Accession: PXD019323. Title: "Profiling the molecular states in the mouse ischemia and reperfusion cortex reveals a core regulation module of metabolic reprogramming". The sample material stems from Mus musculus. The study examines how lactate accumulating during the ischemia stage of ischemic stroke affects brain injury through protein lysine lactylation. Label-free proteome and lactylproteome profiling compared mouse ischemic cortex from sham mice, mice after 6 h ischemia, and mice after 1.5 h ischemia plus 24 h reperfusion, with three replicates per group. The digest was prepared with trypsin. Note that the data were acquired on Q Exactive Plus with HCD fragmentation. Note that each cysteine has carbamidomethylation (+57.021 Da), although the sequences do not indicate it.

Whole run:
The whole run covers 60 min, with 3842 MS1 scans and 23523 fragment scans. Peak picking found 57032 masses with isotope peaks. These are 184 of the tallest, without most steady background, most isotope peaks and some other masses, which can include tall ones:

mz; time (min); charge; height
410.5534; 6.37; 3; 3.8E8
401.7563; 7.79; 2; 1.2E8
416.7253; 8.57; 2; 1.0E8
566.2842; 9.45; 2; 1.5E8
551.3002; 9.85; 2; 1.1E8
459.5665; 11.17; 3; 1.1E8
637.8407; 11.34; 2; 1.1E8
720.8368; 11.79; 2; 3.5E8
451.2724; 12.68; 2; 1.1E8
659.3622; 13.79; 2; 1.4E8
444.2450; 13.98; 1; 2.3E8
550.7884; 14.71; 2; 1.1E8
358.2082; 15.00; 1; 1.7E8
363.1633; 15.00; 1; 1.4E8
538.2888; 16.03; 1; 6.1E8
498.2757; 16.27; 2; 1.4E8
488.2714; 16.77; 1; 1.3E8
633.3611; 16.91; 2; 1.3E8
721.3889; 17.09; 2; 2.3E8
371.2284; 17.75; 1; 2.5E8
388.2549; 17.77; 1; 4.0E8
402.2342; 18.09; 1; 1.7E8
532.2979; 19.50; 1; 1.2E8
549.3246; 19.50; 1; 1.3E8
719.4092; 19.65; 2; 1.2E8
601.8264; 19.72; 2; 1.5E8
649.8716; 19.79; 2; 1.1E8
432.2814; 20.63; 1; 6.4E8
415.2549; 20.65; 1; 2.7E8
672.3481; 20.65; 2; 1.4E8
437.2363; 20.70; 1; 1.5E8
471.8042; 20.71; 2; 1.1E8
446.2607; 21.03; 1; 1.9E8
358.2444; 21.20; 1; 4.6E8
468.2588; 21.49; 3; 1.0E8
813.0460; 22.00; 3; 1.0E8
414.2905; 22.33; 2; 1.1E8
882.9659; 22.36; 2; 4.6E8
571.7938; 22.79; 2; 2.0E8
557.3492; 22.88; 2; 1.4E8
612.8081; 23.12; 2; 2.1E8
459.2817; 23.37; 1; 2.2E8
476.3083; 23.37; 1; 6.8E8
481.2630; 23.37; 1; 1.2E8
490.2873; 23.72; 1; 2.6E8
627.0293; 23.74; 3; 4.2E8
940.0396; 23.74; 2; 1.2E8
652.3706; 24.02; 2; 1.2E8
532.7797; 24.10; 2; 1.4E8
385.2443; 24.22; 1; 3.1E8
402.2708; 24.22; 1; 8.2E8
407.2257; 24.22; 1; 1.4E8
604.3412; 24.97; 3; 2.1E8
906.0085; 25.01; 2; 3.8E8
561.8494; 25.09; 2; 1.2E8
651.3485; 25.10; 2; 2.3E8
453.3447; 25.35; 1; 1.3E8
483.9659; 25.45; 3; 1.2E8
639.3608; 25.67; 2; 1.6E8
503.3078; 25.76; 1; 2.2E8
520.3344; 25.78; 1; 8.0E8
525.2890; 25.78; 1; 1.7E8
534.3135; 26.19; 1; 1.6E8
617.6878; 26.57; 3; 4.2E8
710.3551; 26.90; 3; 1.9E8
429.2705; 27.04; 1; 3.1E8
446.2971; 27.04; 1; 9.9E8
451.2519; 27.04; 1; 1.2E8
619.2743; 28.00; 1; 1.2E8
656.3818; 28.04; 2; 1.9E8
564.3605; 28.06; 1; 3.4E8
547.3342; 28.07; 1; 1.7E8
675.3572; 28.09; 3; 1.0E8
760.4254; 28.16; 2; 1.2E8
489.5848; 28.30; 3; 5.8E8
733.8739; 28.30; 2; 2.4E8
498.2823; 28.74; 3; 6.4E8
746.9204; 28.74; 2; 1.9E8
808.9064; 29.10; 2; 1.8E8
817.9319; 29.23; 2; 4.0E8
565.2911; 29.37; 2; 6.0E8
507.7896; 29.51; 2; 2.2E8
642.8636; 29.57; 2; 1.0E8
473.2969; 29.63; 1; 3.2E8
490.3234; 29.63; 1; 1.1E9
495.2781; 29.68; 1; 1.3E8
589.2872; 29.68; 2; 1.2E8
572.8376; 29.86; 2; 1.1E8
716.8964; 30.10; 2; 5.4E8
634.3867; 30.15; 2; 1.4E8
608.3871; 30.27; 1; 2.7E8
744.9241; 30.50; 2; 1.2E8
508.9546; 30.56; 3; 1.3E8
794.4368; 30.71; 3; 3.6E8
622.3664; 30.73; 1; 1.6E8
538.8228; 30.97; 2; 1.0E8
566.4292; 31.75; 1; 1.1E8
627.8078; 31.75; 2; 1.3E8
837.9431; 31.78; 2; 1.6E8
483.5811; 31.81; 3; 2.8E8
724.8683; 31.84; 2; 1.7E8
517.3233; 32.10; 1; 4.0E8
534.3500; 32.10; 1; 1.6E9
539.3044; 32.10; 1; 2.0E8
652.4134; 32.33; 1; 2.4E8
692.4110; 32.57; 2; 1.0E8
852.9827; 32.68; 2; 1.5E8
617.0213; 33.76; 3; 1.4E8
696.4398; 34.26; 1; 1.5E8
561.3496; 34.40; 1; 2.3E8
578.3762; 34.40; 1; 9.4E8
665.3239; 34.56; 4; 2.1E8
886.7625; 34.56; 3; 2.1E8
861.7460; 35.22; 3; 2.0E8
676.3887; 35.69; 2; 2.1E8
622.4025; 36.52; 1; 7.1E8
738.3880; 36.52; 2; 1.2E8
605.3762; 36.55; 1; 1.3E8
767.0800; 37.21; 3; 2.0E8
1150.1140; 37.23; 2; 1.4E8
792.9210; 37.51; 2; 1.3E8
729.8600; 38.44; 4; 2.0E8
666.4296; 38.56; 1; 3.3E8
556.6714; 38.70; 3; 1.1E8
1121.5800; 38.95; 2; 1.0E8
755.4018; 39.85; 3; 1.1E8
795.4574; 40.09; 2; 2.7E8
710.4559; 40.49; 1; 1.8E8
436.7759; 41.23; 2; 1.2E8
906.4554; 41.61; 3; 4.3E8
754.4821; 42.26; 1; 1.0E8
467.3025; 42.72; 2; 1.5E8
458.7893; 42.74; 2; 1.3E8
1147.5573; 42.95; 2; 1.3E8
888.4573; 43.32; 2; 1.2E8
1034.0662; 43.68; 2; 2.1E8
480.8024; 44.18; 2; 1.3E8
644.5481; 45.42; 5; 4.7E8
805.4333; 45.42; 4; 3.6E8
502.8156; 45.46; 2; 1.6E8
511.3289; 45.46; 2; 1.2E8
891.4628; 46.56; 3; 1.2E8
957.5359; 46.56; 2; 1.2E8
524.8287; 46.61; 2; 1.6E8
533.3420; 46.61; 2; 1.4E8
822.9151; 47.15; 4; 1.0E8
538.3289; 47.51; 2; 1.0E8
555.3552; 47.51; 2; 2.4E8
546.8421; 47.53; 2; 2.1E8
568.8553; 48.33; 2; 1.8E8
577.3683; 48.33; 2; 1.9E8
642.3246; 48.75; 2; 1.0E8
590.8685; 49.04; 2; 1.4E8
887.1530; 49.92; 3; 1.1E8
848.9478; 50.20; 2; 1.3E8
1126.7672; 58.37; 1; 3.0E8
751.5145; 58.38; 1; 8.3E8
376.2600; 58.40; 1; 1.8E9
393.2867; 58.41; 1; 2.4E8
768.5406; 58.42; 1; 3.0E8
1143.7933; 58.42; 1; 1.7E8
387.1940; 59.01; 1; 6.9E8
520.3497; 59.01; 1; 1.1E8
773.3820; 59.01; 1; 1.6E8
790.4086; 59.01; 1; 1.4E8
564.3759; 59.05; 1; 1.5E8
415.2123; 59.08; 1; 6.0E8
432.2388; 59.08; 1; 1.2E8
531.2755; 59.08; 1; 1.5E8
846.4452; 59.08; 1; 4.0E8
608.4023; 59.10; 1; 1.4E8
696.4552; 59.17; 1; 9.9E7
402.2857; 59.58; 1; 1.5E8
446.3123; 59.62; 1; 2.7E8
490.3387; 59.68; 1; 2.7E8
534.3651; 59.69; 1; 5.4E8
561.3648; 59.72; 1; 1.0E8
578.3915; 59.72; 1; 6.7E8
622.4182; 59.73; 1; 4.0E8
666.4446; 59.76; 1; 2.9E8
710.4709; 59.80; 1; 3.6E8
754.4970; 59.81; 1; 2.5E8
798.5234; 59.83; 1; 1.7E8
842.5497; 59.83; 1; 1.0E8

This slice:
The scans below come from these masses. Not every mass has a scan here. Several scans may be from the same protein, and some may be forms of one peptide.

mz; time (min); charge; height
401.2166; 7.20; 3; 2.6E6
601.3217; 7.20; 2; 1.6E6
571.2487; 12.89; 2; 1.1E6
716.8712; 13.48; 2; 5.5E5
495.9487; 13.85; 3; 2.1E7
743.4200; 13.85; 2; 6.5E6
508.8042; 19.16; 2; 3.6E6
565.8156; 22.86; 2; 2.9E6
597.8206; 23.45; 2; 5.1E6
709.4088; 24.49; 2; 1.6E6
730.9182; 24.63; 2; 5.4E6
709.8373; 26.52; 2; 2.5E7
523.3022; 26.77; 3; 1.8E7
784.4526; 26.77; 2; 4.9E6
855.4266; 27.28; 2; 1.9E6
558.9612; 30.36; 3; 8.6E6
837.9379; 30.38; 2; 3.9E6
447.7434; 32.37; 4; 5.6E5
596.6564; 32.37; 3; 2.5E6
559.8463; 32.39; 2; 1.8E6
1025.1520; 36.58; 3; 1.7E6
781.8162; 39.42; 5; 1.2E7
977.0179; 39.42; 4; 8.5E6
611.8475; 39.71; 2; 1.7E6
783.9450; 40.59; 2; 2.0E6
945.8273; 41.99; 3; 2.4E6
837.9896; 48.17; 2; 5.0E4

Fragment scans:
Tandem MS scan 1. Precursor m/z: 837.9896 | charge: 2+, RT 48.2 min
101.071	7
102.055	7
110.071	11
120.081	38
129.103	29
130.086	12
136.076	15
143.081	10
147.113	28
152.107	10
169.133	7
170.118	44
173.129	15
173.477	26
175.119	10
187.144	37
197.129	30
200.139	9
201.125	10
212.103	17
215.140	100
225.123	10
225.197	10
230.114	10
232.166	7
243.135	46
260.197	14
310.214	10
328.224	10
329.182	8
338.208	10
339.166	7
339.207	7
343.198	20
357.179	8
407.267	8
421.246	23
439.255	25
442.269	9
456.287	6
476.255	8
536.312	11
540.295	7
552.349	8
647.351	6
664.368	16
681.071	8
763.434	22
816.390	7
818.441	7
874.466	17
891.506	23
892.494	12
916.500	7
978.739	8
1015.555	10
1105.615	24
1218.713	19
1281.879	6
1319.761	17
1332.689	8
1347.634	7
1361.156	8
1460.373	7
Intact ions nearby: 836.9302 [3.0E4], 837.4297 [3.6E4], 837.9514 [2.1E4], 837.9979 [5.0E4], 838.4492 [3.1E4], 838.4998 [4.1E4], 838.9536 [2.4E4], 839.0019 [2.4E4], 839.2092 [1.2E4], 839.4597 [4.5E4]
Peak identities: 147.113 is y1, 260.197 is y2, 407.267 is y3, 536.312 is y4, 664.368 is y5, 763.434 is y6, 891.506 is y7, 1105.615 is y8, 1218.713 is y9, 1319.761 is y10, 243.135 is b2, 129.103 is y1-H2O, 130.086 is y1-NH3, 647.351 is y5-NH3, 874.466 is y7-NH3, 225.123 is b2-H2O, 338.208 is b3-H2O, 439.255 is b4-H2O, 102.055 is a1, 215.140 is a2, 328.224 is a3, 339.166 is VQE-H2O internal, 343.198 is K(hib)Q internal, 357.179 is VQE internal, 442.269 is K(hib)QV internal, 101.071 is immonium Q, 120.081 is immonium F
Plausible peptides:
1. EILTLK(hib)QVQEFLK - 90%
From: Protein disulfide-isomerase A4 (Pdia4, P08003)

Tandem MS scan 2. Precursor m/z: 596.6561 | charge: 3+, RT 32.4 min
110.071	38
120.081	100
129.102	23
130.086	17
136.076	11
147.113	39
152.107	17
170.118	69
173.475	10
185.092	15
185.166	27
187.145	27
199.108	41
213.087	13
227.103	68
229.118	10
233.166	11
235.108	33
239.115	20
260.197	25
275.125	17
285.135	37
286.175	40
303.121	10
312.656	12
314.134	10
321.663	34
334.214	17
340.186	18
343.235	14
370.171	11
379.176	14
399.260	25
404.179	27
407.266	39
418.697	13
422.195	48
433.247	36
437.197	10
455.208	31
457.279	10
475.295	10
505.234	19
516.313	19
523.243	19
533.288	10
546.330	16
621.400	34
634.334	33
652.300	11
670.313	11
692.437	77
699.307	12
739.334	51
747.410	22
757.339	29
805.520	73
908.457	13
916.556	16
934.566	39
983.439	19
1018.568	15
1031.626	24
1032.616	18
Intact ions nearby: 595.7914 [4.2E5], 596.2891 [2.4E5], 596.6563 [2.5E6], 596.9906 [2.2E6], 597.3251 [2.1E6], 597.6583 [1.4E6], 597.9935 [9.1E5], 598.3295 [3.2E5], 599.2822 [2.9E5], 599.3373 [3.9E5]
Peak identities: 147.113 is y1, 260.197 is y2, 407.266 is y3, 621.400 is y4, 692.437 is y5, 805.520 is y6, 934.566 is y7, 1031.626 is y8, 516.313 is y8^2+, 285.135 is b2, 422.195 is b3, 523.243 is b4, 670.313 is b5, 757.339 is b6, 379.176 is b6^2+, 983.439 is b8, 129.102 is y1-H2O, 130.086 is y1-NH3, 916.556 is y7-H2O, 505.234 is b4-H2O, 652.300 is b5-H2O, 739.334 is b6-H2O, 370.171 is b6-H2O^2+, 418.697 is b7-H2O^2+, 185.092 is SP internal, 199.108 is PE-CO internal, 227.103 is PE internal, 235.108 is FS internal, 239.115 is HT internal, 275.125 is HH internal, 286.175 is AK(hib) internal, 314.134 is SPE internal, 340.186 is PEI internal, 399.260 is IAK(hib) internal, 433.247 is AK(hib)F internal, 475.295 is K(hib)FL internal, 546.330 is IAK(hib)F internal, 110.071 is immonium H, 120.081 is immonium F
Plausible peptides:
1. FHHTFSPEIAK(hib)FLK - 90%
From: Protein disulfide-isomerase A4 (Pdia4, P08003)

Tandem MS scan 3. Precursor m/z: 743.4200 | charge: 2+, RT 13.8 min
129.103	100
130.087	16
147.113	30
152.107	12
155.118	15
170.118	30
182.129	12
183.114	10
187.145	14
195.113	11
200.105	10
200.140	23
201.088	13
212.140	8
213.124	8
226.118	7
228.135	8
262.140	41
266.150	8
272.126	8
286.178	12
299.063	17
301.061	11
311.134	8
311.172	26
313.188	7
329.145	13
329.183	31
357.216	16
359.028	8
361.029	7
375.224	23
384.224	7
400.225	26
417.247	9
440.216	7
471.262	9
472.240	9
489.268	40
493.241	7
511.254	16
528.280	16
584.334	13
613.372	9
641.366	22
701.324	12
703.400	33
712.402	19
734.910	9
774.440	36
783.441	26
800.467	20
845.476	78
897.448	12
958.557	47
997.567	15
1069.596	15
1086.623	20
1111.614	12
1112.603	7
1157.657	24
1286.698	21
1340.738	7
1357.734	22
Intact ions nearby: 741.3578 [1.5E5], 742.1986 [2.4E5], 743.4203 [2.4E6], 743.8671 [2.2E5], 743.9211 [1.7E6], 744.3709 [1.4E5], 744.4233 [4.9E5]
Peak identities: 147.113 is y1, 262.140 is y2, 375.224 is y3, 489.268 is y4, 703.400 is y5, 774.440 is y6, 845.476 is y7, 958.557 is y8, 1086.623 is y9, 1157.657 is y10, 1286.698 is y11, 1357.734 is y12, 200.140 is b2, 329.183 is b3, 528.280 is b5, 641.366 is b6, 712.402 is b7, 783.441 is b8, 997.567 is b9, 1111.614 is b10, 129.103 is y1-H2O, 130.087 is y1-NH3, 357.216 is y3-H2O, 471.262 is y4-H2O, 472.240 is y4-NH3, 1069.596 is y9-NH3, 182.129 is b2-H2O, 183.114 is b2-NH3, 311.172 is b3-H2O, 511.254 is b5-NH3, 613.372 is a6, 734.910 is parent-NH3^2+, 200.105 is AQ internal, 201.088 is AE internal, 228.135 is NL internal, 272.126 is AEA internal, 286.178 is AK(hib) internal, 311.134 is EAQ-H2O internal, 313.188 is AQI internal, 329.145 is EAQ internal, 384.224 is AQIA internal
Plausible peptides:
1. KAEAQIAAK(hib)NLDK - 90%
From: Aspartate aminotransferase, mitochondrial (Got2, P05202)

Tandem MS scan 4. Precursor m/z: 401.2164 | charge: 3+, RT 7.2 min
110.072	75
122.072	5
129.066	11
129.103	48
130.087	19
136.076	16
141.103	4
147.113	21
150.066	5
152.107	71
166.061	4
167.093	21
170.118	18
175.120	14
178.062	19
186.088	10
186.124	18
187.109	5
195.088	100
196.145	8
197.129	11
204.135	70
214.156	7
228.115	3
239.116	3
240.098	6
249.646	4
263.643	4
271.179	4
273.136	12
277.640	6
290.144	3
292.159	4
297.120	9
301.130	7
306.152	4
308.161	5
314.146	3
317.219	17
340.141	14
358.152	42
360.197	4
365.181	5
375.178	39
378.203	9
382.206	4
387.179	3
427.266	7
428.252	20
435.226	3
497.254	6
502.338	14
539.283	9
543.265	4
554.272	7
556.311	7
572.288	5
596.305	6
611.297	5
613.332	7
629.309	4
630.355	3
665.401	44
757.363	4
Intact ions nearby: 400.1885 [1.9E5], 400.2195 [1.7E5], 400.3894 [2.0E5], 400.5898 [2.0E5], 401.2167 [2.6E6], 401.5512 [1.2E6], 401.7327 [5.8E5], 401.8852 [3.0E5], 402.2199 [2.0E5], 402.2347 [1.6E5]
Peak identities: 147.113 is y1, 204.135 is y2, 317.219 is y3, 630.355 is y6, 195.088 is b2, 358.152 is b3, 572.288 is b4, 629.309 is b5, 757.363 is b6, 129.103 is y1-H2O, 130.087 is y1-NH3, 186.124 is y2-H2O, 187.109 is y2-NH3, 427.266 is y4-H2O, 428.252 is y4-NH3, 556.311 is y5-NH3, 613.332 is y6-NH3, 340.141 is b3-H2O, 554.272 is b4-H2O, 277.640 is b4-H2O^2+, 611.297 is b5-H2O, 306.152 is b5-H2O^2+, 167.093 is a2, 186.088 is GQ internal, 273.136 is HY-CO internal, 301.130 is HY internal, 314.146 is GQQ internal, 378.203 is YK(hib) internal, 435.226 is YK(hib)G internal, 110.072 is immonium H, 136.076 is immonium Y
Plausible peptides:
1. GHYK(hib)GQQIGK - 90%
From: Large ribosomal subunit protein uL24 (Rpl26, P61255)

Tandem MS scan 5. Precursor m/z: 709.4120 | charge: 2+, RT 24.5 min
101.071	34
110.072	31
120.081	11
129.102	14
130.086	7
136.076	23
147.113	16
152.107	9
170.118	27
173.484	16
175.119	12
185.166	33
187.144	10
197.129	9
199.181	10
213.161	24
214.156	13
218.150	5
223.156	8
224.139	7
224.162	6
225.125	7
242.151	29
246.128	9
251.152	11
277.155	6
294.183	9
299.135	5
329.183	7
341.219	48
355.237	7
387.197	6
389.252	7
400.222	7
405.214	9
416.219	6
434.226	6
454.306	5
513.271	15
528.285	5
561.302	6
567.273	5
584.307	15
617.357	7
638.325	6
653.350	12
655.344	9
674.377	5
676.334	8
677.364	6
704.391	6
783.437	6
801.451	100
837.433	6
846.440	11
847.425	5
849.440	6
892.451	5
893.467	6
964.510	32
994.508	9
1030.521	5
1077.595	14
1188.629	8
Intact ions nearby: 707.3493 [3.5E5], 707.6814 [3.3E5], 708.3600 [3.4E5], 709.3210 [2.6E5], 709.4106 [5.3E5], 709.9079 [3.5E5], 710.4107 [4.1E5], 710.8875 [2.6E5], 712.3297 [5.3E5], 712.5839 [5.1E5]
Peak identities: 147.113 is y1, 218.150 is y2, 704.391 is y6, 964.510 is y8, 1077.595 is y9, 213.161 is b2, 341.219 is b3, 454.306 is b4, 801.451 is b7, 129.102 is y1-H2O, 130.086 is y1-NH3, 1188.629 is y10-NH3, 783.437 is b7-H2O, 185.166 is a2, 214.156 is LQ-CO internal, 242.151 is LQ internal, 277.155 is LY internal, 299.135 is PSN internal, 329.183 is NK(hib) internal, 355.237 is LQL internal, 400.222 is NK(hib)A internal, 405.214 is QLY internal, 513.271 is PSNK(hib) internal, 584.307 is PSNK(hib)A internal, 655.344 is PSNK(hib)AA internal, 101.071 is immonium Q, 136.076 is immonium Y
Plausible peptides:
1. VLQLYPSNK(hib)AAK - 90%
From: Peptidyl-prolyl cis-trans isomerase FKBP4 (Fkbp4, P30416)

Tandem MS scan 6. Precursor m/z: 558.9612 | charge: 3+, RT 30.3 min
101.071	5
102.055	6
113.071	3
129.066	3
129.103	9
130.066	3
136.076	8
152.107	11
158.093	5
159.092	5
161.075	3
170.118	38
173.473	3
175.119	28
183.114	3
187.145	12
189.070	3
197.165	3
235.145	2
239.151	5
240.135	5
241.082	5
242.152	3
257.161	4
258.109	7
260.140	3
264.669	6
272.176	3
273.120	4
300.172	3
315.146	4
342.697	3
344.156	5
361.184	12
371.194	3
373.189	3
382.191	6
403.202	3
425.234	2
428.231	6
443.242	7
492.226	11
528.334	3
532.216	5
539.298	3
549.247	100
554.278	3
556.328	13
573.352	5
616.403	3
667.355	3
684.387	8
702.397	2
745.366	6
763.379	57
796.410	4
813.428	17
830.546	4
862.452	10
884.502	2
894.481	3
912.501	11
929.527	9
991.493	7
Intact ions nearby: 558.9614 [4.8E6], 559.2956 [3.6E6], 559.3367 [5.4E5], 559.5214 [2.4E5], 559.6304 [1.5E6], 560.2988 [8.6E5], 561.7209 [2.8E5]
Peak identities: 175.119 is y1, 361.184 is y3, 492.226 is y4, 549.247 is y5, 763.379 is y6, 382.191 is y6^2+, 862.452 is y7, 991.493 is y8, 257.161 is b2, 443.242 is b3, 556.328 is b4, 684.387 is b5, 342.697 is b5^2+, 813.428 is b6, 912.501 is b7, 158.093 is y1-NH3, 273.120 is y2-NH3, 344.156 is y3-NH3, 532.216 is y5-NH3, 745.366 is y6-H2O, 373.189 is y6-H2O^2+, 239.151 is b2-H2O, 240.135 is b2-NH3, 425.234 is b3-H2O, 539.298 is b4-NH3, 667.355 is b5-NH3, 796.410 is b6-NH3, 894.481 is b7-H2O, 528.334 is a4, 884.502 is a7, 161.075 is GM-CO internal, 189.070 is GM internal, 242.152 is LQ internal, 258.109 is QE internal, 272.176 is WL-CO internal, 300.172 is WL internal, 315.146 is QW internal, 371.194 is LQE internal, 403.202 is K(hib)GM internal, 428.231 is QWL internal, 101.071 is immonium Q, 102.055 is immonium E, 159.092 is immonium W
Plausible peptides:
1. KQWLQEVK(hib)GMADR - 90%
From: Aspartate aminotransferase, mitochondrial (Got2, P05202)

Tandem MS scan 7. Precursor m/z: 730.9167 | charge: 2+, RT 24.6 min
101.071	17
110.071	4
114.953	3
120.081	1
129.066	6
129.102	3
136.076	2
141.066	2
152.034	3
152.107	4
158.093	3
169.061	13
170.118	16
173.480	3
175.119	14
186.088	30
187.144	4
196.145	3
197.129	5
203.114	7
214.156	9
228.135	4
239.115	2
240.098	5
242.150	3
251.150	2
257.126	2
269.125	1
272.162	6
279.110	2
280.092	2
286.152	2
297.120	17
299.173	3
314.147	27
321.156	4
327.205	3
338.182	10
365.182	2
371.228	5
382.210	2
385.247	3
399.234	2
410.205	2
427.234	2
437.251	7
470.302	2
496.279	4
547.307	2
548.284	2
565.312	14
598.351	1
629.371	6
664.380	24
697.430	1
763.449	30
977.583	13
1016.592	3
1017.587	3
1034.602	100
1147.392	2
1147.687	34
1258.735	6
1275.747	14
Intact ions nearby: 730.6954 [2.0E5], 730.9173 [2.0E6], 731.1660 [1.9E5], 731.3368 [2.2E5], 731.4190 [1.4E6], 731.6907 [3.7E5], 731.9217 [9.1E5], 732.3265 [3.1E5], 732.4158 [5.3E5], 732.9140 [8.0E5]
Peak identities: 175.119 is y1, 338.182 is y2, 437.251 is y3, 565.312 is y4, 664.380 is y5, 763.449 is y6, 977.583 is y7, 1034.602 is y8, 1147.687 is y9, 1275.747 is y10, 186.088 is b2, 314.147 is b3, 427.234 is b4, 399.234 is b7^2+, 321.156 is y2-NH3, 548.284 is y4-NH3, 169.061 is b2-NH3, 297.120 is b3-NH3, 410.205 is b4-NH3, 158.093 is a2, 286.152 is a3, 214.156 is QI-CO internal, 228.135 is VQ internal, 242.150 is QI internal, 257.126 is QQ internal, 272.162 is GK(hib) internal, 299.173 is QIG internal, 327.205 is VVQ internal, 371.228 is GK(hib)V internal, 385.247 is IGK(hib) internal, 470.302 is GK(hib)VV internal, 101.071 is immonium Q, 136.076 is immonium Y
Plausible peptides:
1. GQQIGK(hib)VVQVYR - 90%
From: Large ribosomal subunit protein uL24 (Rpl26, P61255)

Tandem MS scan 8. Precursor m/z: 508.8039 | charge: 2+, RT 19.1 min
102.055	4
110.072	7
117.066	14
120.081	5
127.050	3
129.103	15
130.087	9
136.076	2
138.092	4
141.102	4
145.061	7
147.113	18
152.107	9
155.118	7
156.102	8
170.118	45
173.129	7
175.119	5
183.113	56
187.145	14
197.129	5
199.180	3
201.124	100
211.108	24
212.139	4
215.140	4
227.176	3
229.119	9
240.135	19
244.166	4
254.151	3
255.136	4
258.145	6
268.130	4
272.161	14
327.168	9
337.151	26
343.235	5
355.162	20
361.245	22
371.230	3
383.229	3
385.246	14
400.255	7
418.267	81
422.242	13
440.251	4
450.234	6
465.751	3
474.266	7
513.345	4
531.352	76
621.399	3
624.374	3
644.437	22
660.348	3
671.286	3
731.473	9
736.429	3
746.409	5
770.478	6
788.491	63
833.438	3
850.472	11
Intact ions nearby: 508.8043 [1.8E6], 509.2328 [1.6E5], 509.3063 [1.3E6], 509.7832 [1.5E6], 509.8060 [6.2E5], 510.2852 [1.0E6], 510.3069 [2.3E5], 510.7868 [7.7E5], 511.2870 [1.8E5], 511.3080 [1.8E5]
Peak identities: 147.113 is y1, 361.245 is y2, 418.267 is y3, 531.352 is y4, 644.437 is y5, 731.473 is y6, 788.491 is y7, 229.119 is b2, 129.103 is y1-H2O, 130.087 is y1-NH3, 343.235 is y2-H2O, 400.255 is y3-H2O, 513.345 is y4-H2O, 770.478 is y7-H2O, 211.108 is b2-H2O, 268.130 is b3-H2O, 355.162 is b4-H2O, 102.055 is a1, 201.124 is a2, 258.145 is a3, 117.066 is GS-CO internal, 127.050 is GS-H2O internal, 145.061 is GS internal, 199.180 is II-CO internal, 227.176 is II internal, 244.166 is GK(hib)-CO internal, 272.161 is GK(hib) internal, 371.230 is GSII internal, 385.246 is IGK(hib) internal
Plausible peptides:
1. EVGSIIGK(hib)K - 90%
From: Poly(rC)-binding protein 1 (Pcbp1, P60335) (or a close relative)

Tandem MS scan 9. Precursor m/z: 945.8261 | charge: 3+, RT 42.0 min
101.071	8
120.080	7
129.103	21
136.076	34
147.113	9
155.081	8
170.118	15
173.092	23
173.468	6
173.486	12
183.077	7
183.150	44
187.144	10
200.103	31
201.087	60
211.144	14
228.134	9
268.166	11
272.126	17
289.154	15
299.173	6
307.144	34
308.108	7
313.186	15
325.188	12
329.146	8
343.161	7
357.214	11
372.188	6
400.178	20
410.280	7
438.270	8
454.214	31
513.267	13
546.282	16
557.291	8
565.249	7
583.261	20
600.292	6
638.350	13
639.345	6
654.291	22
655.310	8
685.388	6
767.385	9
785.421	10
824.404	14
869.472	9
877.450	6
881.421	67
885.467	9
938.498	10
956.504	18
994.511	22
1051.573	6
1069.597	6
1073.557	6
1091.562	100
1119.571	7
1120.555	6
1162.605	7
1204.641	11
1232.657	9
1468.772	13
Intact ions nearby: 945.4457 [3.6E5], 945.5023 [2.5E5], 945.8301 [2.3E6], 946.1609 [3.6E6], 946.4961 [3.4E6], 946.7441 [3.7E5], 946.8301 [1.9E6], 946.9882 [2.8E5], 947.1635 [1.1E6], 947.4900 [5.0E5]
Peak identities: 147.113 is y1, 307.144 is y2, 454.214 is y3, 583.261 is y4, 654.291 is y5, 767.385 is y6, 824.404 is y7, 881.421 is y8, 994.511 is y9, 1091.562 is y10, 546.282 is y10^2+, 1204.641 is y11, 201.087 is b2, 272.126 is b3, 400.178 is b4, 513.267 is b5, 869.472 is b8, 1468.772 is b13, 129.103 is y1-H2O, 565.249 is y4-H2O, 1073.557 is y10-H2O, 183.077 is b2-H2O, 173.092 is a2, 372.188 is a4, 183.150 is LP-CO internal, 200.103 is AQ internal, 211.144 is LP internal, 228.134 is NL internal, 268.166 is PIG internal, 299.173 is GGLA internal, 308.108 is FC internal, 313.186 is AQI internal, 325.188 is PIGG internal, 329.146 is EAQ internal, 343.161 is NLD internal, 357.214 is AAK(hib) internal, 438.270 is PIGGL internal, 557.291 is K(hib)NLD internal, 101.071 is immonium Q, 120.080 is immonium F, 136.076 is immonium Y
Plausible peptides:
1. AEAQIAAK(hib)NLDKEYLPIGGLAEFCK - 75%
2. AEAQIAAKNLDK(hib)EYLPIGGLAEFCK - 15%
From: Aspartate aminotransferase, mitochondrial (Got2, P05202)

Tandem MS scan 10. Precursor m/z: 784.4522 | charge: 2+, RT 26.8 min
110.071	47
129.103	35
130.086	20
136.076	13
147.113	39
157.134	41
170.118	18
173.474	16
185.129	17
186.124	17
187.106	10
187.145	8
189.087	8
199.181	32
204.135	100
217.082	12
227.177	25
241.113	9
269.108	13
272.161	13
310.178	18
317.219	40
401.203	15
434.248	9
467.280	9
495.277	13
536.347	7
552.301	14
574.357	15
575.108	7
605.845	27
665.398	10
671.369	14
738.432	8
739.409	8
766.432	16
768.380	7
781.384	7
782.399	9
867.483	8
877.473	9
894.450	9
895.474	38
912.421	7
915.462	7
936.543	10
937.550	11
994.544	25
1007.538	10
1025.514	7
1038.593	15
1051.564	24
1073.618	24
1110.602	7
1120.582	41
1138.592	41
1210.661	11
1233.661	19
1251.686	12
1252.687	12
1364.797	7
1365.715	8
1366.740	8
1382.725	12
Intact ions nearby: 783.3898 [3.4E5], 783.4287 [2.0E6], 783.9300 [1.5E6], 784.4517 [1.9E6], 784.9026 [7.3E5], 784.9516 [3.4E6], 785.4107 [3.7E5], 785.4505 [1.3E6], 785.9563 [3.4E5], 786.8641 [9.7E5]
Peak identities: 147.113 is y1, 204.135 is y2, 317.219 is y3, 574.357 is y6, 1073.618 is y10, 605.845 is y11^2+, 671.369 is y12^2+, 227.177 is b2, 495.277 is b4, 552.301 is b5, 766.432 is b6, 895.474 is b7, 994.544 is b8, 1051.564 is b9, 1138.592 is b10, 1251.686 is b11, 129.103 is y1-H2O, 130.086 is y1-NH3, 186.124 is y2-H2O, 187.106 is y2-NH3, 1120.582 is b10-H2O, 1233.661 is b11-H2O, 199.181 is a2, 467.280 is a4, 738.432 is a6, 867.483 is a7, 1110.602 is a10, 241.113 is MH-CO internal, 269.108 is MH internal, 272.161 is GK(hib) internal, 401.203 is GK(hib)E internal, 110.071 is immonium H, 1252.687 is b11 isotope
Plausible peptides:
1. LLMHGK(hib)EVGSIIGK - 90%
From: Poly(rC)-binding protein 1 (Pcbp1, P60335) (or a close relative)

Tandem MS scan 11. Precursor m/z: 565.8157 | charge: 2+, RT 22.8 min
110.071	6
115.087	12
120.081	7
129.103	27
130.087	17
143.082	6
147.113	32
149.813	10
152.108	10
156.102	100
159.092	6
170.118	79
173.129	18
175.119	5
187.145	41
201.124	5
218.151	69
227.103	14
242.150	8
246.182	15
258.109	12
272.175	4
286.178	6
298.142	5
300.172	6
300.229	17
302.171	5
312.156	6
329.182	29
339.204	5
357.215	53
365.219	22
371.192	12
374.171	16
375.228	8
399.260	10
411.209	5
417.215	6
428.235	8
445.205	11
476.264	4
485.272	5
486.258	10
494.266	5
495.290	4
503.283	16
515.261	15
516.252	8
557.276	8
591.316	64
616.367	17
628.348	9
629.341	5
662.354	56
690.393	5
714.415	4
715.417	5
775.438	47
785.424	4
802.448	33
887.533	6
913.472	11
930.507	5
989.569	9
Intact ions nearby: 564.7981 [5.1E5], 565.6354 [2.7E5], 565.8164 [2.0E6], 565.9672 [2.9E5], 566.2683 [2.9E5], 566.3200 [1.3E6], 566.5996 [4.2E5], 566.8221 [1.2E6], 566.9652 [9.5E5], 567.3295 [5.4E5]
Peak identities: 147.113 is y1, 246.182 is y2, 375.228 is y3, 503.283 is y4, 616.367 is y5, 802.448 is y6, 930.507 is y7, 329.182 is b2, 515.261 is b3, 628.348 is b4, 129.103 is y1-H2O, 130.087 is y1-NH3, 357.215 is y3-H2O, 485.272 is y4-H2O, 486.258 is y4-NH3, 300.172 is y5-NH3^2+, 785.424 is y6-NH3, 913.472 is y7-NH3, 312.156 is b2-NH3, 173.129 is a1, 371.192 is LQE internal, 557.276 is WLQE internal, 159.092 is immonium W
Plausible peptides:
1. K(lac)QWLQEVK - 90%
From: Aspartate aminotransferase, mitochondrial (Got2, P05202)

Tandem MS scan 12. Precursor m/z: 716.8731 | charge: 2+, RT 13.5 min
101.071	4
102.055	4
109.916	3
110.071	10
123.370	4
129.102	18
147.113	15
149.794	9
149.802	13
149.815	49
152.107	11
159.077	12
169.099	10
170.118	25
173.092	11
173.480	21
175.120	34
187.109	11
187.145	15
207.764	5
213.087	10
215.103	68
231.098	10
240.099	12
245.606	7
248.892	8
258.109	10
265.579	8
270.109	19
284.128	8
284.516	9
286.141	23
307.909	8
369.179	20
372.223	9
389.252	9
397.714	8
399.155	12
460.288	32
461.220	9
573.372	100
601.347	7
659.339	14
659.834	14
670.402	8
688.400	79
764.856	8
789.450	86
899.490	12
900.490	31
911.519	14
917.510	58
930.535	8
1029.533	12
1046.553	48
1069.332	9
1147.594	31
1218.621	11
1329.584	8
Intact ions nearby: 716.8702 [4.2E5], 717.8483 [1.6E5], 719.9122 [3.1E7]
Peak identities: 175.120 is y1, 389.252 is y2, 460.288 is y3, 573.372 is y4, 688.400 is y5, 789.450 is y6, 917.510 is y7, 1046.553 is y8, 1147.594 is y9, 1218.621 is y10, 215.103 is b2, 286.141 is b3, 372.223 is y2-NH3, 899.490 is y7-H2O, 900.490 is y7-NH3, 1029.533 is y8-NH3, 369.179 is b4-H2O, 187.109 is a2, 173.092 is AT internal, 213.087 is TE-H2O internal, 231.098 is TE internal, 240.099 is EQ-H2O internal, 258.109 is EQ internal, 101.071 is immonium Q, 102.055 is immonium E
Plausible peptides:
1. VDATEQTDLAK(hib)R - 90%
From: Protein disulfide-isomerase A4 (Pdia4, P08003)

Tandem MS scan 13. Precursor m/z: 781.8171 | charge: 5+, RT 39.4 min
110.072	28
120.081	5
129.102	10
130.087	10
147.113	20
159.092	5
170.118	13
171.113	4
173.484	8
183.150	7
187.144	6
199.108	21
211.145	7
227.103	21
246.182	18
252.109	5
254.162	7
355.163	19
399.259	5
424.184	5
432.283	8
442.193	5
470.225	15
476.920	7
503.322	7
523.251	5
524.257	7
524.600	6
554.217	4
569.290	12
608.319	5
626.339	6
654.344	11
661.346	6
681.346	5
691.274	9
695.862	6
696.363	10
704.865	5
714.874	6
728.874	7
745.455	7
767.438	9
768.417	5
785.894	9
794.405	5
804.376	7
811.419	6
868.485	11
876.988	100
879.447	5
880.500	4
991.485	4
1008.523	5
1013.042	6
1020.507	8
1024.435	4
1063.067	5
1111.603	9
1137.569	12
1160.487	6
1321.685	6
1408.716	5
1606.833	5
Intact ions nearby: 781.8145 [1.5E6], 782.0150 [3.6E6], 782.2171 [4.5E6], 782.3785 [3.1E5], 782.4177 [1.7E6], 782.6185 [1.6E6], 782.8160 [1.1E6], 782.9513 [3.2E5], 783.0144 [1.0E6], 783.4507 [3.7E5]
Peak identities: 147.113 is y1, 246.182 is y2, 432.283 is y4, 503.322 is y5, 745.455 is y7, 876.988 is y14^2+, 1063.067 is y18^2+, 1111.603 is y19^2+, 211.145 is b2, 654.344 is b6, 767.438 is b7, 880.500 is b8, 129.102 is y1-H2O, 130.087 is y1-NH3, 868.485 is y14-NH3^2+, 183.150 is a2, 171.113 is PT-CO internal, 199.108 is PT internal, 227.103 is PE internal, 252.109 is HN internal, 254.162 is PR internal, 355.163 is PEQ internal, 442.193 is PEQS internal, 470.225 is PTGVD internal, 608.319 is PRPEQ internal, 110.072 is immonium H, 159.092 is immonium W
Plausible peptides:
1. IPEQSVLLLHACAHNPTGVDPRPEQWK(hib)EIASVVK - 30%
2. something else - 70%
From: Aspartate aminotransferase, mitochondrial (Got2, P05202), if the peptide is right

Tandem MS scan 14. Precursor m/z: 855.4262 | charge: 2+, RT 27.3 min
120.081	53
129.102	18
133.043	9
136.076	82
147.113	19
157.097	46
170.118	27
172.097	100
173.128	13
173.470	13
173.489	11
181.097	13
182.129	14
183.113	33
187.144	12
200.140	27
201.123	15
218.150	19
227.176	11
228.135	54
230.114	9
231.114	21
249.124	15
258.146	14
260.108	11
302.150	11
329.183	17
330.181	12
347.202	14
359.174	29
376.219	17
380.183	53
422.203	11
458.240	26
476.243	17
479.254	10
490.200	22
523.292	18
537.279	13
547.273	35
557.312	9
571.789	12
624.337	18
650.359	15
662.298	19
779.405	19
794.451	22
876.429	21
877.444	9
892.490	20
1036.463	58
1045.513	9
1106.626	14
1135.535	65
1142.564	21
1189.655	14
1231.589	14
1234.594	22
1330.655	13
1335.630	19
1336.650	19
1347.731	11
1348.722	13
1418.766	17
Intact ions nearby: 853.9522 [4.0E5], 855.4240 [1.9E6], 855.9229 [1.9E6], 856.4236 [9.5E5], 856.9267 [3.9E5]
Peak identities: 147.113 is y1, 218.150 is y2, 547.273 is y5, 662.298 is y6, 876.429 is y7, 1036.463 is y8, 1135.535 is y9, 1335.630 is y11, 157.097 is b2, 228.135 is b3, 476.243 is b5, 201.123 is y2-NH3, 329.183 is y3-H2O, 458.240 is b5-H2O, 557.312 is b6-H2O, 129.102 is a2, 200.140 is a3, 359.174 is VVC internal, 490.200 is CK(hib)D internal, 120.081 is immonium F, 133.043 is immonium C(cam)
Plausible peptides:
1. VGAFTVVCK(hib)DAEEAK - 90%
From: Aspartate aminotransferase, mitochondrial (Got2, P05202)

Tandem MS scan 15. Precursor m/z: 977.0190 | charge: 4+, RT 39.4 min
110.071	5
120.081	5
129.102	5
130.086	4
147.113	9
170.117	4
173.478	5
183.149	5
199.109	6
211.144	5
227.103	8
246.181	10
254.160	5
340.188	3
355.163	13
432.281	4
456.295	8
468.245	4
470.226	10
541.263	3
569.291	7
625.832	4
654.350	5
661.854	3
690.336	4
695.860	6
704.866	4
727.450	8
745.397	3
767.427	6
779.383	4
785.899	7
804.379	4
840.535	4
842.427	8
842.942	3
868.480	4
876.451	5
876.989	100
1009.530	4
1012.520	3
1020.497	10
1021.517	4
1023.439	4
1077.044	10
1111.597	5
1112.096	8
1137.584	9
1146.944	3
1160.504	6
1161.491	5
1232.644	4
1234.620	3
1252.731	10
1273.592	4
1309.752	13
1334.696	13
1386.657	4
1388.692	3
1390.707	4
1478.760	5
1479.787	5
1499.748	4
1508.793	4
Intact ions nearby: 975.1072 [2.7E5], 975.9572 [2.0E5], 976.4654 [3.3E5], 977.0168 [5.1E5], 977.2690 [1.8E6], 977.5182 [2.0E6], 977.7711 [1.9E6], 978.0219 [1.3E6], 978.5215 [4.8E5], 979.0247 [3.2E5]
Peak identities: 147.113 is y1, 246.181 is y2, 432.281 is y4, 876.989 is y14^2+, 1111.597 is y19^2+, 211.144 is b2, 340.188 is b3, 468.245 is b4, 654.350 is b6, 767.427 is b7, 842.427 is b15^2+, 1077.044 is b20^2+, 129.102 is y1-H2O, 130.086 is y1-NH3, 868.480 is y14-NH3^2+, 183.149 is a2, 199.109 is PT internal, 227.103 is PE internal, 254.160 is PR internal, 355.163 is PEQ internal, 470.226 is PTGVD internal, 541.263 is PEQSV internal, 110.071 is immonium H, 1112.096 is y19^2+ isotope
Plausible peptides:
1. IPEQSVLLLHACAHNPTGVDPRPEQWK(hib)EIASVVK - 35%
2. something else - 65%
From: Aspartate aminotransferase, mitochondrial (Got2, P05202), if the peptide is right

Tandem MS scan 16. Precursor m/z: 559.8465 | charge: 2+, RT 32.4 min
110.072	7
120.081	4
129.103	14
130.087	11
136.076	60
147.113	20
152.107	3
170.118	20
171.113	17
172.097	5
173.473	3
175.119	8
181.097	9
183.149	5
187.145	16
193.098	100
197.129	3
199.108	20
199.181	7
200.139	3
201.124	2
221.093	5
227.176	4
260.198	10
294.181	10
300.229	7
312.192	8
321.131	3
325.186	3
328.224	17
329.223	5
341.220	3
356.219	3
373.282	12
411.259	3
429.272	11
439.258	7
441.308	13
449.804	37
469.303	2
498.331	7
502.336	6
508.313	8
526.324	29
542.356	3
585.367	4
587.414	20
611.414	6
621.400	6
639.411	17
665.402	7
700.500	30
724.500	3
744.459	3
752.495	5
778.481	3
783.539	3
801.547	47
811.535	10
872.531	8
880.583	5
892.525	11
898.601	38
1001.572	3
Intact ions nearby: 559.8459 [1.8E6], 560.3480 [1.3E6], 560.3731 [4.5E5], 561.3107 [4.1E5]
Peak identities: 147.113 is y1, 260.198 is y2, 373.282 is y3, 587.414 is y4, 700.500 is y5, 801.547 is y6, 898.601 is y7, 449.804 is y7^2+, 221.093 is b2, 129.103 is y1-H2O, 130.087 is y1-NH3, 783.539 is y6-H2O, 880.583 is y7-H2O, 193.098 is a2, 171.113 is PT-CO internal, 181.097 is PT-H2O internal, 199.108 is PT internal, 199.181 is IL-CO internal, 227.176 is IL internal, 294.181 is PTI-H2O internal, 300.229 is IK(hib)-CO internal, 312.192 is PTI internal, 328.224 is IK(hib) internal, 411.259 is TIK(hib)-H2O internal, 429.272 is TIK(hib) internal, 441.308 is IK(hib)I internal, 526.324 is PTIK(hib) internal, 542.356 is TIK(hib)I internal, 639.411 is PTIK(hib)I internal, 752.495 is PTIK(hib)IL internal, 136.076 is immonium Y
Plausible peptides:
1. GYPTIK(hib)ILK - 90%
From: Protein disulfide-isomerase A4 (Pdia4, P08003) (or a close relative)

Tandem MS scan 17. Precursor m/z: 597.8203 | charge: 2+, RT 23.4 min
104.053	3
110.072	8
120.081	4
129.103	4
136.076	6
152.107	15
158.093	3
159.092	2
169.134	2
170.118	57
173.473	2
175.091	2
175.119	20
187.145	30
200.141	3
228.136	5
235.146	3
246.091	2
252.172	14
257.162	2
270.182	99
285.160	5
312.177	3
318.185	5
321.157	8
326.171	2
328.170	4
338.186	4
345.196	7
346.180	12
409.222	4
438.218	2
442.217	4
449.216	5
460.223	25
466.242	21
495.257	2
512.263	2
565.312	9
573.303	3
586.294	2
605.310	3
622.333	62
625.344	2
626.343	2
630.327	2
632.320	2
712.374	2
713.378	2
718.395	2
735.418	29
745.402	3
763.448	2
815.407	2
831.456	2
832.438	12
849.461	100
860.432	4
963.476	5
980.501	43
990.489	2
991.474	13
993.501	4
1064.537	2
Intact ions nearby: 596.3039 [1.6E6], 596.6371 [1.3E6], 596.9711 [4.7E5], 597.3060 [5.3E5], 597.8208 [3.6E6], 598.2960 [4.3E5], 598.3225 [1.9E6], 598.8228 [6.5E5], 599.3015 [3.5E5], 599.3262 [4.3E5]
Peak identities: 175.119 is y1, 338.186 is y2, 409.222 is y3, 466.242 is y4, 565.312 is y5, 622.333 is y6, 735.418 is y7, 849.461 is y8, 980.501 is y9, 346.180 is b2, 460.223 is b3, 573.303 is b4, 630.327 is b5, 158.093 is y1-NH3, 321.157 is y2-NH3, 449.216 is y4-NH3, 605.310 is y6-NH3, 718.395 is y7-NH3, 832.438 is y8-NH3, 963.476 is y9-NH3, 328.170 is b2-H2O, 442.217 is b3-H2O, 712.374 is b6-NH3, 187.145 is a1, 318.185 is a2, 200.141 is NL-CO internal, 228.136 is NL internal, 246.091 is MN internal, 270.182 is LGV internal, 104.053 is immonium M, 136.076 is immonium Y
Plausible peptides:
1. K(hib)MNLGVGAYR - 90%
From: Aspartate aminotransferase, mitochondrial (Got2, P05202)

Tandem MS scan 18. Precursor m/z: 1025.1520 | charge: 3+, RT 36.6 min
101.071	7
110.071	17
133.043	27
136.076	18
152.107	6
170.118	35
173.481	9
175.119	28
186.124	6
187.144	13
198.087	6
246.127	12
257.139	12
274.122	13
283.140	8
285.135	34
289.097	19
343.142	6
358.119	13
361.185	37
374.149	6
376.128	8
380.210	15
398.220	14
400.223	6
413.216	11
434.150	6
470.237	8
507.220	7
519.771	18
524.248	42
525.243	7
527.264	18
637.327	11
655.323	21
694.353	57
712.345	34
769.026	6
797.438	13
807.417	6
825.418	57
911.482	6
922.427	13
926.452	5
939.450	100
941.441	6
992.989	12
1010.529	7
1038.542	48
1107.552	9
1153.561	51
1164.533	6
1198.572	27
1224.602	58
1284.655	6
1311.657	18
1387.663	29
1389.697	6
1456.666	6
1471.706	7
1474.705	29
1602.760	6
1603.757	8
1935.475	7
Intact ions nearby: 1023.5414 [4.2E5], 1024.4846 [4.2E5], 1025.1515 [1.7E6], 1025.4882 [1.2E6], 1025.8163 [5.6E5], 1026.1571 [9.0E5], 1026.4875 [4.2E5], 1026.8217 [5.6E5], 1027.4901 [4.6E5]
Peak identities: 175.119 is y1, 361.185 is y3, 524.248 is y4, 637.327 is y5, 694.353 is y6, 1153.561 is y9, 1224.602 is y10, 1387.663 is y11, 1474.705 is y12, 1602.760 is y13, 285.135 is b2, 398.220 is b3, 527.264 is b4, 655.323 is b5, 712.345 is b6, 825.418 is b7, 413.216 is b7^2+, 470.237 is b8^2+, 1038.542 is b9, 519.771 is b9^2+, 1198.572 is b10, 1311.657 is b11, 1471.706 is b12, 507.220 is y4-NH3, 1456.666 is y12-H2O, 380.210 is b3-H2O, 807.417 is b7-H2O, 922.427 is b8-NH3, 257.139 is a2, 246.127 is CL-CO internal, 274.122 is CL internal, 289.097 is CQ internal, 358.119 is CQS-H2O internal, 374.149 is NVC internal, 376.128 is CQS internal, 101.071 is immonium Q, 110.071 is immonium H, 133.043 is immonium C(cam), 136.076 is immonium Y, 1603.757 is y13 isotope
Plausible peptides:
1. HFIEQGINVCLCQSYAK(hib)NMGLYGER - 90%
From: Aspartate aminotransferase, mitochondrial (Got2, P05202)

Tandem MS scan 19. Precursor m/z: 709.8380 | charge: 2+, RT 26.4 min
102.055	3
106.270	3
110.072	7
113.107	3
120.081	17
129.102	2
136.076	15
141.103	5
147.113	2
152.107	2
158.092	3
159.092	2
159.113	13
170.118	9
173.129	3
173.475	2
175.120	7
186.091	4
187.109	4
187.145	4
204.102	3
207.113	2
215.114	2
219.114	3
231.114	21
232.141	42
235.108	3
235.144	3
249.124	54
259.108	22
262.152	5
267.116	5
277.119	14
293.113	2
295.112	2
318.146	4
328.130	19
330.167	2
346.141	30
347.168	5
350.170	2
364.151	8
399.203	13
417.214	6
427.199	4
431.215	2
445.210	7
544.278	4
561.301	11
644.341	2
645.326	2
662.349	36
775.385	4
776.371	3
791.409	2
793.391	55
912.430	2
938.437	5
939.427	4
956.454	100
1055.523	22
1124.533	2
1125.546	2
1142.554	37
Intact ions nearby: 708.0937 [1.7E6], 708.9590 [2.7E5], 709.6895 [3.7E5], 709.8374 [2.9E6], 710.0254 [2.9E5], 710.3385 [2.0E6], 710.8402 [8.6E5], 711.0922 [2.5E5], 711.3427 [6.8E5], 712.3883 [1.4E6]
Peak identities: 175.120 is y1, 232.141 is y2, 347.168 is y3, 561.301 is y4, 662.349 is y5, 793.391 is y6, 956.454 is y7, 1055.523 is y8, 1142.554 is y9, 277.119 is b2, 364.151 is b3, 158.092 is y1-NH3, 215.114 is y2-NH3, 544.278 is y4-NH3, 644.341 is y5-H2O, 775.385 is y6-H2O, 938.437 is y7-H2O, 939.427 is y7-NH3, 259.108 is b2-H2O, 346.141 is b3-H2O, 445.210 is b4-H2O, 102.055 is a1, 249.124 is a2, 159.113 is SV-CO internal, 187.109 is SV internal, 207.113 is FS-CO internal, 235.108 is FS internal, 267.116 is YM-CO internal, 295.112 is YM internal, 330.167 is K(hib)D internal, 350.170 is SVY internal, 431.215 is TK(hib)D internal, 120.081 is immonium F, 136.076 is immonium Y
Plausible peptides:
1. EFSVYMTK(hib)DGR - 90%
From: Aspartate aminotransferase, mitochondrial (Got2, P05202)

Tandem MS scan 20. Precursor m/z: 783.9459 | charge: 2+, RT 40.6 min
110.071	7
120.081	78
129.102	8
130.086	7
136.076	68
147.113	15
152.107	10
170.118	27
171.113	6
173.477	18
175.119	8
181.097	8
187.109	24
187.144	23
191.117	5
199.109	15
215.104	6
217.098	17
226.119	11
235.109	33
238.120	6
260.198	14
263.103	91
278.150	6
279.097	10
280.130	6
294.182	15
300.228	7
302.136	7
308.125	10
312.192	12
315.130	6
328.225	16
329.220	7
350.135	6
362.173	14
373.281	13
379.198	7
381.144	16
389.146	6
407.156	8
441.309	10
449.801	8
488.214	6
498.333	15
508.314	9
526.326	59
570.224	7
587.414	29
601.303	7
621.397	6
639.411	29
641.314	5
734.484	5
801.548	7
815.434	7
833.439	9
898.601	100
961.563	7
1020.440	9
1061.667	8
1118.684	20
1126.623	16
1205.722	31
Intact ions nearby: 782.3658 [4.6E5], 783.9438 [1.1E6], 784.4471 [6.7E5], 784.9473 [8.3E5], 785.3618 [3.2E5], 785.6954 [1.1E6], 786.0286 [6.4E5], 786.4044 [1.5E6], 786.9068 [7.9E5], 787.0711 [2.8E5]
Against scan 16, the neutral mass is about 448.20 Da heavier. Shared peaks include that scan's y1, y2, y3, y4, y6, y7 and y7^2+.
Peak identities: 147.113 is y1, 260.198 is y2, 373.281 is y3, 587.414 is y4, 801.548 is y6, 898.601 is y7, 449.801 is y7^2+, 1061.667 is y8, 1118.684 is y9, 1205.722 is y10, 263.103 is b2, 362.173 is b3, 129.102 is y1-H2O, 130.086 is y1-NH3, 488.214 is b5-H2O, 235.109 is a2, 171.113 is PT-CO internal, 181.097 is PT-H2O internal, 187.109 is VS internal, 199.109 is PT internal, 215.104 is DV internal, 294.182 is PTI-H2O internal, 300.228 is IK(hib)-CO internal, 302.136 is DVS internal, 308.125 is SGY internal, 312.192 is PTI internal, 328.225 is IK(hib) internal, 441.309 is IK(hib)I internal, 526.326 is PTIK(hib) internal, 639.411 is PTIK(hib)I internal, 120.081 is immonium F, 136.076 is immonium Y
Plausible peptides:
1. FDVSGYPTIK(hib)ILK - 90%
From: Protein disulfide-isomerase A4 (Pdia4, P08003)

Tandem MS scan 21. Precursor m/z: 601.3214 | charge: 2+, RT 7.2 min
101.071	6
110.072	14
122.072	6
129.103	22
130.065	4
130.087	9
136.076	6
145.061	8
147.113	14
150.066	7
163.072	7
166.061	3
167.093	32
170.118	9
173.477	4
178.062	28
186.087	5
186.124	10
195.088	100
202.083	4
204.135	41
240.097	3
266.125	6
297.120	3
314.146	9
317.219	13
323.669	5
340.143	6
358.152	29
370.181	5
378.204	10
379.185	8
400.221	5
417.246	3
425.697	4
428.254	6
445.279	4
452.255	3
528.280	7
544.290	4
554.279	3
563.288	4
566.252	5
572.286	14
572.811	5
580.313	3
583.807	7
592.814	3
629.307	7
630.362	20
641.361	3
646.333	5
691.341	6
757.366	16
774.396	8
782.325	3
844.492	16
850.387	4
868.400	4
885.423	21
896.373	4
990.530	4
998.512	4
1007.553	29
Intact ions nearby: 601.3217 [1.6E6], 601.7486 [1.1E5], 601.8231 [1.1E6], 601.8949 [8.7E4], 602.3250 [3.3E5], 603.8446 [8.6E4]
The same neutral mass as scan 4, in a different charge state and at about the same time. The peaks in common include scan 4's b3, b4, b5, b6, y1, y2, y3 and y6.
Peak identities: 147.113 is y1, 204.135 is y2, 317.219 is y3, 445.279 is y4, 630.362 is y6, 844.492 is y7, 1007.553 is y8, 572.811 is y9^2+, 195.088 is b2, 358.152 is b3, 572.286 is b4, 629.307 is b5, 757.366 is b6, 379.185 is b6^2+, 885.423 is b7, 998.512 is b8, 129.103 is y1-H2O, 130.087 is y1-NH3, 186.124 is y2-H2O, 428.254 is y4-NH3, 990.530 is y8-NH3, 340.143 is b3-H2O, 554.279 is b4-H2O, 370.181 is b6-H2O^2+, 868.400 is b7-NH3, 167.093 is a2, 544.290 is a4, 592.814 is parent-NH3^2+, 186.087 is GQ internal, 314.146 is GQQ internal, 378.204 is YK(hib) internal, 400.221 is K(hib)GQ internal, 528.280 is K(hib)GQQ internal, 563.288 is YK(hib)GQ internal, 101.071 is immonium Q, 110.072 is immonium H, 136.076 is immonium Y
Plausible peptides:
1. GHYK(hib)GQQIGK - 90%
From: Large ribosomal subunit protein uL24 (Rpl26, P61255)

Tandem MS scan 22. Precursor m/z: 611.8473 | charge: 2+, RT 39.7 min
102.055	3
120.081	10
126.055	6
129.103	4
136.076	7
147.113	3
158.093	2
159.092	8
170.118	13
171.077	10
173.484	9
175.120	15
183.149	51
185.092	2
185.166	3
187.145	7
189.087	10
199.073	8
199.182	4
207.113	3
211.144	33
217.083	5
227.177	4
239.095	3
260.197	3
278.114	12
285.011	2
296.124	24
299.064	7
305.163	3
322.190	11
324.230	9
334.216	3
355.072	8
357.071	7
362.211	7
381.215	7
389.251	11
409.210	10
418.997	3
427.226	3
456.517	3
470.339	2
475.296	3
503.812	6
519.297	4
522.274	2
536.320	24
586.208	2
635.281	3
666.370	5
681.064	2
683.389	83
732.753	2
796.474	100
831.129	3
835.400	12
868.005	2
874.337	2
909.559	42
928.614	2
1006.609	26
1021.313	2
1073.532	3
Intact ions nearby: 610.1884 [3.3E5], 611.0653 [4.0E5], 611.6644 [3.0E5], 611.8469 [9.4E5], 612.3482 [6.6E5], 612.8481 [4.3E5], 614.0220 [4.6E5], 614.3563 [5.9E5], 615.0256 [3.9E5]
Peak identities: 175.120 is y1, 322.190 is y2, 536.320 is y3, 683.389 is y4, 796.474 is y5, 909.559 is y6, 1006.609 is y7, 503.812 is y7^2+, 217.083 is b2, 427.226 is b4, 158.093 is y1-NH3, 305.163 is y2-NH3, 519.297 is y3-NH3, 666.370 is y4-NH3, 199.073 is b2-H2O, 296.124 is b3-H2O, 409.210 is b4-H2O, 102.055 is a1, 189.087 is a2, 183.149 is PL-CO internal, 185.092 is SP internal, 199.182 is LL-CO internal, 211.144 is PL internal, 227.177 is LL internal, 324.230 is PLL internal, 334.216 is FK(hib)-CO internal, 362.211 is FK(hib) internal, 475.296 is LFK(hib) internal, 120.081 is immonium F
Plausible peptides:
1. ESPLLFK(hib)FR - 90%
From: Moesin (Msn, P26041)

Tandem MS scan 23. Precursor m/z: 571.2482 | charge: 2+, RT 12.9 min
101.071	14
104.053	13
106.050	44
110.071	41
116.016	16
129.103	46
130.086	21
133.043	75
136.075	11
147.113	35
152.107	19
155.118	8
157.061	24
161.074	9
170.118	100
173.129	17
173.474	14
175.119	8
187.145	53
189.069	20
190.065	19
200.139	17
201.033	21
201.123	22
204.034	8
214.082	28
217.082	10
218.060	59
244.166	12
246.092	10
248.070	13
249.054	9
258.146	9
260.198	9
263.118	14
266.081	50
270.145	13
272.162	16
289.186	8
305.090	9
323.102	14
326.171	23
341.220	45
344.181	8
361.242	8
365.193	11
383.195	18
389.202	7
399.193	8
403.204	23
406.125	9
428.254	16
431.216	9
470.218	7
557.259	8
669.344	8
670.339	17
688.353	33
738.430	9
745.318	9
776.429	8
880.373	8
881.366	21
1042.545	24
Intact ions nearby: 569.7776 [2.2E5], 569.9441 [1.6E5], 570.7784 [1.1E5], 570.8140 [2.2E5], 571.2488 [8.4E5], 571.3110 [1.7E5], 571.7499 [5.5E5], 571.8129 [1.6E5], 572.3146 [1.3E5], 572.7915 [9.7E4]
Peak identities: 106.050 is y1, 266.081 is y2, 323.102 is y3, 201.123 is b2, 688.353 is b6, 248.070 is y2-H2O, 305.090 is y3-H2O, 270.145 is b3-H2O, 670.339 is b6-H2O, 173.129 is a2, 104.053 is immonium M, 133.043 is immonium C(cam)
Plausible peptides:
1. LSSEK(hib)GMGCS - 90%
From: Poly(rC)-binding protein 1 (Pcbp1, P60335)

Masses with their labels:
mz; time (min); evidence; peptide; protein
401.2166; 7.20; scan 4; GHYK(hib)GQQIGK; Rpl26
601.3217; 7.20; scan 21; GHYK(hib)GQQIGK; Rpl26
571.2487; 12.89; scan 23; LSSEK(hib)GMGCS; Pcbp1
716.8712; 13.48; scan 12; VDATEQTDLAK(hib)R; Pdia4
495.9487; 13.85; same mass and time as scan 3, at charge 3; KAEAQIAAK(hib)NLDK; Got2
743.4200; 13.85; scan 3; KAEAQIAAK(hib)NLDK; Got2
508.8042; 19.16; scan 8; EVGSIIGK(hib)K; Pcbp1 (or a close relative)
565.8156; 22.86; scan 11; K(lac)QWLQEVK; Got2
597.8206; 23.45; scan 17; K(hib)MNLGVGAYR; Got2
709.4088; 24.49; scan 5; VLQLYPSNK(hib)AAK; Fkbp4
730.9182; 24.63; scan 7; GQQIGK(hib)VVQVYR; Rpl26
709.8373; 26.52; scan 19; EFSVYMTK(hib)DGR; Got2
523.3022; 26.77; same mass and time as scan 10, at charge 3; LLMHGK(hib)EVGSIIGK; Pcbp1 (or a close relative)
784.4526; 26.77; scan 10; LLMHGK(hib)EVGSIIGK; Pcbp1 (or a close relative)
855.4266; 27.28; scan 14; VGAFTVVCK(hib)DAEEAK; Got2
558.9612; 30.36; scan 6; KQWLQEVK(hib)GMADR; Got2
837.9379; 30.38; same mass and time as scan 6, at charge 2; KQWLQEVK(hib)GMADR; Got2
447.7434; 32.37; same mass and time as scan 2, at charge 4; FHHTFSPEIAK(hib)FLK; Pdia4
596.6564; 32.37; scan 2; FHHTFSPEIAK(hib)FLK; Pdia4
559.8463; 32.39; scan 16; GYPTIK(hib)ILK; Pdia4 (or a close relative)
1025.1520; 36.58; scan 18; HFIEQGINVCLCQSYAK(hib)NMGLYGER; Got2
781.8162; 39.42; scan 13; IPEQSVLLLHACAHNPTGVDPRPEQWK(hib)EIASVVK (only a guess); Got2, if the peptide is right
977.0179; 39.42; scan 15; IPEQSVLLLHACAHNPTGVDPRPEQWK(hib)EIASVVK (only a guess); Got2, if the peptide is right
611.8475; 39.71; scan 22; ESPLLFK(hib)FR; Msn
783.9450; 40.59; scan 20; FDVSGYPTIK(hib)ILK; Pdia4
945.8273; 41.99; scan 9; AEAQIAAK(hib)NLDKEYLPIGGLAEFCK (site uncertain); Got2
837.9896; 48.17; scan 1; EILTLK(hib)QVQEFLK; Pdia4

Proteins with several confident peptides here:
- Scans 1, 2, 12, 16 and 20: 5 peptides of Protein disulfide-isomerase A4 (Pdia4, P08003). These scans cover residues 125-137, 228-239, 282-294 and 329-342 of its 638 residues. 1 of the peptides could also come from a close relative.
- Scans 3, 6, 9, 11, 14, 17, 18 and 19: 8 peptides of Aspartate aminotransferase, mitochondrial (Got2, P05202). These scans cover residues 59-68, 82-107, 263-302, 338-350 and 397-407 of its 430 residues. Scans 13 and 15 may belong here too.
- Scans 4, 7 and 21: 2 peptides of Large ribosomal subunit protein uL24 (Rpl26, P61255). These scans cover residues 60-75 of its 145 residues.
- Scans 8, 10 and 23: 3 peptides of Poly(rC)-binding protein 1 (Pcbp1, P60335). These scans cover residues 18-32 and 347-356 of its 356 residues. 2 of the peptides could also come from a close relative.